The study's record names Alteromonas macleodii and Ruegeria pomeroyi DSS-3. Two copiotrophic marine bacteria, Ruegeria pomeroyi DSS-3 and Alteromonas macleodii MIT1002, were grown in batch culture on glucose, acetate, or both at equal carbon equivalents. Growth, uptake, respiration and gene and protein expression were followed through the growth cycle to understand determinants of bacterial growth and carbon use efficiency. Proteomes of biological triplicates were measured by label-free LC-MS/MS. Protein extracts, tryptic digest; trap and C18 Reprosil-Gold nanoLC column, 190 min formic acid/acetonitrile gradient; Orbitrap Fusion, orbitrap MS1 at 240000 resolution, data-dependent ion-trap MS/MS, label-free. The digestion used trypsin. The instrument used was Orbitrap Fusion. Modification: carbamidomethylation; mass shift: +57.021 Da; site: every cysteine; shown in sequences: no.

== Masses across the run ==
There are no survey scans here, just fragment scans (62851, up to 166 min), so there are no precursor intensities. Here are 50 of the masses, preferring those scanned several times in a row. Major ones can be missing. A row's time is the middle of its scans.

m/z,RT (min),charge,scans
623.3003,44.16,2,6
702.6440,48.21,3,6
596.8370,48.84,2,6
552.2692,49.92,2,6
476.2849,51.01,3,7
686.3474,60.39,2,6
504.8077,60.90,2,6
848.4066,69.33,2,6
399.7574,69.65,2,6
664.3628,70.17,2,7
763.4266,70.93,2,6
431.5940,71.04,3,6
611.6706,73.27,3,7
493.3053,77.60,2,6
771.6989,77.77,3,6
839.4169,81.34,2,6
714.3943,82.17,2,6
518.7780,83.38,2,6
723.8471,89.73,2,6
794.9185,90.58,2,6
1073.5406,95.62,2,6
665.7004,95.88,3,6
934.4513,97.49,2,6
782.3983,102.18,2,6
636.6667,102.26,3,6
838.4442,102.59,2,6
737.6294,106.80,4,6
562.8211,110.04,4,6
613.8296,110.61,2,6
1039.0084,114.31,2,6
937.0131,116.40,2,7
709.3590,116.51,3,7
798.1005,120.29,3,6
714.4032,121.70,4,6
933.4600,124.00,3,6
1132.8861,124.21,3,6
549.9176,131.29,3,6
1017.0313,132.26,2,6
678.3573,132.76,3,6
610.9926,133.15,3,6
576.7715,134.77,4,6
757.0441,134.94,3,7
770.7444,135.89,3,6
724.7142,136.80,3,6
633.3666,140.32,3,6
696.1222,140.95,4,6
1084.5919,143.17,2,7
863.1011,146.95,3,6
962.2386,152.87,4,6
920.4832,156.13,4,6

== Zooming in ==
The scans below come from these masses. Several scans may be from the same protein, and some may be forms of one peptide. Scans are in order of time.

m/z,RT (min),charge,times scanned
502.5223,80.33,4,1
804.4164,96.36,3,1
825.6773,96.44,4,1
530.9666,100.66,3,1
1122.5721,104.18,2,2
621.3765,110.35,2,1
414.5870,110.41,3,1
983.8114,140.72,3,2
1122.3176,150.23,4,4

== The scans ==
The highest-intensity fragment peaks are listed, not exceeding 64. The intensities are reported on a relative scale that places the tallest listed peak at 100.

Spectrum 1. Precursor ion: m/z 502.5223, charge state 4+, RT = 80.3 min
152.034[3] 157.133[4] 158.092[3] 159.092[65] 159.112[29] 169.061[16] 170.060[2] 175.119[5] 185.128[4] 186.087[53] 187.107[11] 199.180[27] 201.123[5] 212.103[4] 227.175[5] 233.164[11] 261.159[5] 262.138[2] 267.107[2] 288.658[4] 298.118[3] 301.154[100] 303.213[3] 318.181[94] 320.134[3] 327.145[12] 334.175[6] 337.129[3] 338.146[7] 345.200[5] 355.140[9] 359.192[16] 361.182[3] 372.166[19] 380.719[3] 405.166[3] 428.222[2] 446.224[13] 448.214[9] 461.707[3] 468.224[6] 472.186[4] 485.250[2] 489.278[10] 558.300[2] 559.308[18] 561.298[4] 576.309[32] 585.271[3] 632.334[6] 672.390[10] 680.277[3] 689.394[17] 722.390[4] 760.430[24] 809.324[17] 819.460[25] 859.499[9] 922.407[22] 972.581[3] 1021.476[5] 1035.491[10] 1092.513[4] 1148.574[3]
Putative IDs:
#1 LIAEHPNMEIVALSGERK 0.99
Source protein: N-acetyl-gamma-glutamyl-phosphate reductase (argC, Q5LS92)
Peak identities:
199.180,a2
227.175,b2
288.658,y5++
303.213,y2
345.200,y6++
380.719,y7++
428.222,y15++++
489.278,y4
558.300,y5-H2O
576.309,y5
689.394,y6
722.390,y13++
760.430,y7
859.499,y8
972.581,y9
1035.491,b9
1148.574,b10
Probable second peptide in the scan: SVFIISPDK (2+), giving b2 187.107, y2 262.138, b3 334.175, y3 359.192, y4 446.224, y5 559.308, y6 672.390, y7 819.460

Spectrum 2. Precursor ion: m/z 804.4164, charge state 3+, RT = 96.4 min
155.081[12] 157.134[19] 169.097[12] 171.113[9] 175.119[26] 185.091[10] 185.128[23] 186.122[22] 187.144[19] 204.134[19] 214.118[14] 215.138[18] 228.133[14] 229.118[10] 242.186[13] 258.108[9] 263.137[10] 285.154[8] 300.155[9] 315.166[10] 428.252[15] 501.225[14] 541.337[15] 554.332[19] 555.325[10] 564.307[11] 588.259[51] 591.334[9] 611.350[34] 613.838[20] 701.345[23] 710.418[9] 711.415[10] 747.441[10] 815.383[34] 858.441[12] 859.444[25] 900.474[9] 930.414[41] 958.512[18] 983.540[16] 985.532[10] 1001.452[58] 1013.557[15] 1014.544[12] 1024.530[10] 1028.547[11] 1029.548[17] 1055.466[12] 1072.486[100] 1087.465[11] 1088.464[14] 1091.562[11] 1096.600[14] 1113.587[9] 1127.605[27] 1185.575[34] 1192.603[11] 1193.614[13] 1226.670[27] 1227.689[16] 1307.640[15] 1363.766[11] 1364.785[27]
Putative IDs:
#1 GKEIINTSGLNVIAADNLSD(-h2o)GAEK 0.80
#2 GKEIINTSGLNVIAADNLSDGAE(-h2o)K 0.05
Source protein: Succinate--CoA ligase [ADP-forming] subunit beta (sucC, Q5LXC4)
Peak identities (first sequence):
157.134,int IA-CO
169.097,b2-NH3
171.113,int GL
185.128,int IA
186.122,b2
214.118,int NV
228.133,int IN
258.108,int AAD
285.154,int GLN
315.166,b3
428.252,b4
501.225,y5
541.337,b5
564.307,b11++
588.259,y6
613.838,b12++
701.345,y7
815.383,y8
900.474,b9
930.414,y9
1001.452,y10
1013.557,b10
1024.530,b21-NH3++
1055.466,y11-NH3
1072.486,y11
1127.605,b11
1185.575,y12
1226.670,b12

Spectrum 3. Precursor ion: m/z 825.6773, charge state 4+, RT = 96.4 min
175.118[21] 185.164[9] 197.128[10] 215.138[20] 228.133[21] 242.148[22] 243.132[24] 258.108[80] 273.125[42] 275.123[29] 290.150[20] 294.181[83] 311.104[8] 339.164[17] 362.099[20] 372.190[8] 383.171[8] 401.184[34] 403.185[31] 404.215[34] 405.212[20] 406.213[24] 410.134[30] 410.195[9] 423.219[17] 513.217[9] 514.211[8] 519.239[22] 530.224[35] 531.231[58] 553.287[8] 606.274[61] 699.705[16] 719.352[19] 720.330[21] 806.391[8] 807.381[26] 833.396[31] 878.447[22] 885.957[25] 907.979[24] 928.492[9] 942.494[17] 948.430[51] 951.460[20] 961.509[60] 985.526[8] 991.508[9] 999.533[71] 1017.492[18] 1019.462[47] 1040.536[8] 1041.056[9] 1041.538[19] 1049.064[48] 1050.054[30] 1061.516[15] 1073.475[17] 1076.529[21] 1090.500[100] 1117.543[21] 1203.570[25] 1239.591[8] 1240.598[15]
Putative IDs:
#1 LEGTNVEKGKEIINTSGLNVIAADNLSDGAEK 0.90
Source protein: Succinate--CoA ligase [ADP-forming] subunit beta (sucC, Q5LXC4)
Peak identities:
215.138,a2
243.132,b2
258.108,int AAD
404.215,y4
519.239,y5
606.274,y6
699.705,b20+++
719.352,y7
833.396,y8
885.957,b17++
928.492,b9
942.494,b18++
948.430,y9
999.533,b19++
1019.462,y10
1040.536,b20-NH3++
1049.064,b20++
1073.475,y11-NH3
1090.500,y11
1203.570,y12

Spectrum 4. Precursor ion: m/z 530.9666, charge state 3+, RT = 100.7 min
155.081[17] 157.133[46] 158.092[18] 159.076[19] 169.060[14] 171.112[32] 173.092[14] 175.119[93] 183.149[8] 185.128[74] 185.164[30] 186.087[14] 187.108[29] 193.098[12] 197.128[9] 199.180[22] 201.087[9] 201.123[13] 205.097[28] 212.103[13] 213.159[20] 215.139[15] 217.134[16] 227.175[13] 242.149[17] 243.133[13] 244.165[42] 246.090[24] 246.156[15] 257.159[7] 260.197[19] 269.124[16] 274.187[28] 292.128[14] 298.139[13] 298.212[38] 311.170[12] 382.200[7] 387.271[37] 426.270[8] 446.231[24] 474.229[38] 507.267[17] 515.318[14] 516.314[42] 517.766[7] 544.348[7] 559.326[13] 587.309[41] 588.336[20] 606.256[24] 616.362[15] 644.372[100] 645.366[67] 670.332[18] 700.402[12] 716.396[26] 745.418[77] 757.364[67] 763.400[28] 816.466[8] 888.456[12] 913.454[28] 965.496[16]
Putative IDs:
#1 IAILGASGYTGAELVR 0.99
Source protein: N-acetyl-gamma-glutamyl-phosphate reductase (argC, Q5LS92)
Peak identities:
157.133,a2
158.092,y1-NH3
175.119,y1
185.128,b2
242.149,int LGA
257.159,y2-NH3
274.187,y2
298.212,b3
387.271,y3
446.231,y8-NH3++
516.314,y4
517.766,y10-H2O++
644.372,y6
745.418,y7
965.496,y9

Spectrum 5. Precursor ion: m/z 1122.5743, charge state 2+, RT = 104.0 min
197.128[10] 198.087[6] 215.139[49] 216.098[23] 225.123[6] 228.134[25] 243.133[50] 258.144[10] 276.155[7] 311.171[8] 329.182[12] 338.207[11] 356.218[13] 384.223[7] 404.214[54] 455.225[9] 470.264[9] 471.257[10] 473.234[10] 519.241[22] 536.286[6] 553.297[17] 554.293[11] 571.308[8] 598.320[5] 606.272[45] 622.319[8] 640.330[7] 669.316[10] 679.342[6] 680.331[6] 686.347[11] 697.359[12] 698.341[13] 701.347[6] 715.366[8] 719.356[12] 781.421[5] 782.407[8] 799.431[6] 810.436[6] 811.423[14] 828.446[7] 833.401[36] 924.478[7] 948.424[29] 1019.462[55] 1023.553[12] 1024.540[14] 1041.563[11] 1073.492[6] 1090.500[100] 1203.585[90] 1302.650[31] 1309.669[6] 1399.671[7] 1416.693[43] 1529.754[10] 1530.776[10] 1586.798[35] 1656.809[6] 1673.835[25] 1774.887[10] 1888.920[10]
Against scan 3, this peptide measures about 1055.55 Da lighter. Recurring here: scan 3's y5, y6, y7, y8, y9, y10, y11 and y12.
Putative IDs:
#1 EIINTSGLNVIAADNLSDGAEK 0.99
Source protein: Succinate--CoA ligase [ADP-forming] subunit beta (sucC, Q5LXC4)
Peak identities:
198.087,int NT-H2O
215.139,a2
216.098,int NT
225.123,b2-H2O
228.134,int IN
243.133,b2
258.144,y2-H2O
276.155,y2
329.182,y3-H2O
338.207,b3-H2O
356.218,b3
384.223,int GLNV
404.214,y4
470.264,b4
519.241,y5
553.297,b5-H2O
571.308,b5
606.272,y6
640.330,b6-H2O
698.341,b7-NH3
701.347,y7-H2O
715.366,b7
719.356,y7
810.436,b8-H2O
811.423,b8-NH3
828.446,b8
833.401,y8
924.478,b9-H2O
948.424,y9
1019.462,y10
1023.553,b10-H2O
1024.540,b10-NH3
1041.563,b10
1090.500,y11
1203.585,y12
1302.650,y13
1399.671,y14-NH3
1416.693,y14
1586.798,y16
1656.809,y17-NH3
1673.835,y17
1774.887,y18
1888.920,y19

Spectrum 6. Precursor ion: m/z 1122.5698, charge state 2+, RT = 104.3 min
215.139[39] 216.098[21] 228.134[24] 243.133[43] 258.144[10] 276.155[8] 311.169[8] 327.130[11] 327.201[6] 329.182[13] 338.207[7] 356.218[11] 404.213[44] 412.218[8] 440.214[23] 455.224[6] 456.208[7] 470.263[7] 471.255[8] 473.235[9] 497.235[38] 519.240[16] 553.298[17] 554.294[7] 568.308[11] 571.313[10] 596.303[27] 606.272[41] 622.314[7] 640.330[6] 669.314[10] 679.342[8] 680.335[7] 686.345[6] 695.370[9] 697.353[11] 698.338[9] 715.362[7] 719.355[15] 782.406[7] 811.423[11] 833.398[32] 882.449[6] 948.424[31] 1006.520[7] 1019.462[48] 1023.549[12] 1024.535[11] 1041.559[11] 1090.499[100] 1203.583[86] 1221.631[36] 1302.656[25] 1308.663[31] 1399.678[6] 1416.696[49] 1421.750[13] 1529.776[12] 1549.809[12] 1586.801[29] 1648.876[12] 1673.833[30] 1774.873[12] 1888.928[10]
Same precursor as scan 5 and at about the same time. Shared peaks include that scan's y11, y12, y13, y14, y16, y17, y18 and y19.
Putative IDs:
#1 EIINTSGLNVIAADNLSDGAEK 0.99
Source protein: Succinate--CoA ligase [ADP-forming] subunit beta (sucC, Q5LXC4)
Peak identities:
215.139,a2
216.098,int NT
228.134,int IN
243.133,b2
258.144,y2-H2O
276.155,y2
327.201,int LNV
329.182,y3-H2O
338.207,b3-H2O
356.218,b3
404.213,y4
470.263,b4
519.240,y5
553.298,b5-H2O
571.313,b5
606.272,y6
640.330,b6-H2O
697.353,b7-H2O
698.338,b7-NH3
715.362,b7
719.355,y7
811.423,b8-NH3
833.398,y8
948.424,y9
1019.462,y10
1023.549,b10-H2O
1024.535,b10-NH3
1041.559,b10
1090.499,y11
1203.583,y12
1302.656,y13
1399.678,y14-NH3
1416.696,y14
1529.776,y15
1586.801,y16
1673.833,y17
1774.873,y18
1888.928,y19

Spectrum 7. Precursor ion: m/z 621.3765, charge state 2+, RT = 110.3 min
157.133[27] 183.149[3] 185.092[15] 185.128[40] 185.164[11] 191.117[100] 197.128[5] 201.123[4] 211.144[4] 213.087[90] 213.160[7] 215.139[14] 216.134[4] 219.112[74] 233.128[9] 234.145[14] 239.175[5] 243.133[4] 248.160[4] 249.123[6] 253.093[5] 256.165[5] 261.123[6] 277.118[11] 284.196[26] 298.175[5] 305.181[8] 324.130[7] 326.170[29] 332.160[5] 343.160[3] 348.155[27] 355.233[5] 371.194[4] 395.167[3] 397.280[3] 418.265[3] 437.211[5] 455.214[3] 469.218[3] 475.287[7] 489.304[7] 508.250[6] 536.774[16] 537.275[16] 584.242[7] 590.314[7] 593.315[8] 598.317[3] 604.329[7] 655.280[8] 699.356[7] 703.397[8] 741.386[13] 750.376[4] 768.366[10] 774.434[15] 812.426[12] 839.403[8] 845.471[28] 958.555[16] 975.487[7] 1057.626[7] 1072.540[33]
Putative IDs:
#1 AIVIAALDNLTK 0.99
Source protein: N-acetyl-gamma-glutamyl-phosphate reductase (argC, Q5LS92)
Peak identities:
157.133,a2
185.128,b2
248.160,y2
256.165,int IAA
284.196,b3
343.160,int LDN
355.233,int VIAA
371.194,int AALD
397.280,b4
475.287,y4
590.314,y5
703.397,y6
774.434,y7
845.471,y8
958.555,y9
1057.626,y10
Probable second peptide in the scan: AFELPDLPYAHDALASK (3+), giving b2 219.112, y2 234.145, y3 305.181, b3 348.155, y4 418.265, y5 489.304, y6 604.329, y7 741.386, y8 812.426, y9 975.487, y10 1072.540

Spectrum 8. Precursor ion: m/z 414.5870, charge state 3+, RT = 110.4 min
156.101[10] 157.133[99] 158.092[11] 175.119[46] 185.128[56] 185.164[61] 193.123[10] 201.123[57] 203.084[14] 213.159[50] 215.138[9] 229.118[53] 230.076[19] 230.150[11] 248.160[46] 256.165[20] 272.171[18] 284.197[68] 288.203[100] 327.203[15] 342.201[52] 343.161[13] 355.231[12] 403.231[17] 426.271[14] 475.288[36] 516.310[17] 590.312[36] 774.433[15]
Same neutral mass as scan 7, in a different charge state and at about the same time. Recurring here: that scan's b2, b3, y2, y4, y5 and y7.
Putative IDs:
#1 AIVIAALDNLTK 0.99
Source protein: N-acetyl-gamma-glutamyl-phosphate reductase (argC, Q5LS92)
Peak identities:
157.133,a2
185.128,b2
230.150,y2-H2O
248.160,y2
256.165,int IAA
284.197,b3
343.161,int LDN
355.231,int VIAA
475.288,y4
590.312,y5
774.433,y7

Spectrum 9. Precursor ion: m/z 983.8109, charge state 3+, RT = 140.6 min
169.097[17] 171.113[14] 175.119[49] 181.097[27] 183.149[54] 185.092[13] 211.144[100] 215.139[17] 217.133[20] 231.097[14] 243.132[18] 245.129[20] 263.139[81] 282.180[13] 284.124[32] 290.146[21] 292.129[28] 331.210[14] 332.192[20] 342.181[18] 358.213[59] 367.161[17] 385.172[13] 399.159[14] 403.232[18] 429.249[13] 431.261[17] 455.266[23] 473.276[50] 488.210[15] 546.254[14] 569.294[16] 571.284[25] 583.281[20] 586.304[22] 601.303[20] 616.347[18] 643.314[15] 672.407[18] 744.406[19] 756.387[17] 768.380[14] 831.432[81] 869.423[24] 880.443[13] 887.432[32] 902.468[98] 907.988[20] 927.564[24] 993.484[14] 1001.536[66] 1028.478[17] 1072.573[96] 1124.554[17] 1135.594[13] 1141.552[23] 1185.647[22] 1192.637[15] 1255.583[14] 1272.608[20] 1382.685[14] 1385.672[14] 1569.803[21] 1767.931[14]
Putative IDs:
#1 GSSGQALQNANLMLGETETTGLTMAPLFP 0.90
Source protein: N-acetyl-gamma-glutamyl-phosphate reductase (argC, Q5LS92)
Peak identities:
245.129,y2-H2O
263.139,y2
358.213,y3-H2O
399.159,b5-H2O
455.266,y4-H2O
473.276,y4
488.210,b6
583.281,b7-H2O
601.303,b7
1028.478,b11
1124.554,b12-NH3
1141.552,b12
1255.583,b13-NH3
1272.608,b13
1385.672,b14
Probable second peptide in the scan: EATPFPIMPSLPTPADTLAVASQNVLDR (3+), giving y1 175.119, y2 290.146, y3 403.232, b5 546.254, b7 756.387, y7 831.432, b8 887.432, y8 902.468, y9 1001.536, y10 1072.573, y17 1767.931

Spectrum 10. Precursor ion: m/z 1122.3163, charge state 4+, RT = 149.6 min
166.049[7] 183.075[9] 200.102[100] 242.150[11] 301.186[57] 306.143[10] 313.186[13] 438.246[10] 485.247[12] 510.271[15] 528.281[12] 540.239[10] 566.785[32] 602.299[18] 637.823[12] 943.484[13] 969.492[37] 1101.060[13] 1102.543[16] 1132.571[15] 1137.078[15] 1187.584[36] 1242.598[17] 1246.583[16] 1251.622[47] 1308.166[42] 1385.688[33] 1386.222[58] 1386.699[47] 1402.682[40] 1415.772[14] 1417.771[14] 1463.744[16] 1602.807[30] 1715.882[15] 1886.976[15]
Putative IDs: no confident match

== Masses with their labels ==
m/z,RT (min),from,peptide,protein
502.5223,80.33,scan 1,LIAEHPNMEIVALSGERK,argC
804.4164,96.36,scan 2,GKEIINTSGLNVIAADNLSD(-h2o)GAEK (site uncertain),sucC
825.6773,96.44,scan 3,LEGTNVEKGKEIINTSGLNVIAADNLSDGAEK,sucC
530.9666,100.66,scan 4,IAILGASGYTGAELVR,argC
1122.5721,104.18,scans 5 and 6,EIINTSGLNVIAADNLSDGAEK,sucC
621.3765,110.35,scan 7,AIVIAALDNLTK,argC
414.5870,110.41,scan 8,AIVIAALDNLTK,argC
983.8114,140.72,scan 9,GSSGQALQNANLMLGETETTGLTMAPLFP,argC
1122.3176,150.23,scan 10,unlabelled,-

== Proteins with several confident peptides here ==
- Scans 1, 4, 7, 8 and 9: 4 peptides of N-acetyl-gamma-glutamyl-phosphate reductase (argC, Q5LS92). These scans cover residues 5-38 and 302-342 of its 342 residues.
- Scans 2, 3, 5 and 6: 3 peptides of Succinate--CoA ligase [ADP-forming] subunit beta (sucC, Q5LXC4). These scans cover residues 359-390 of its 397 residues.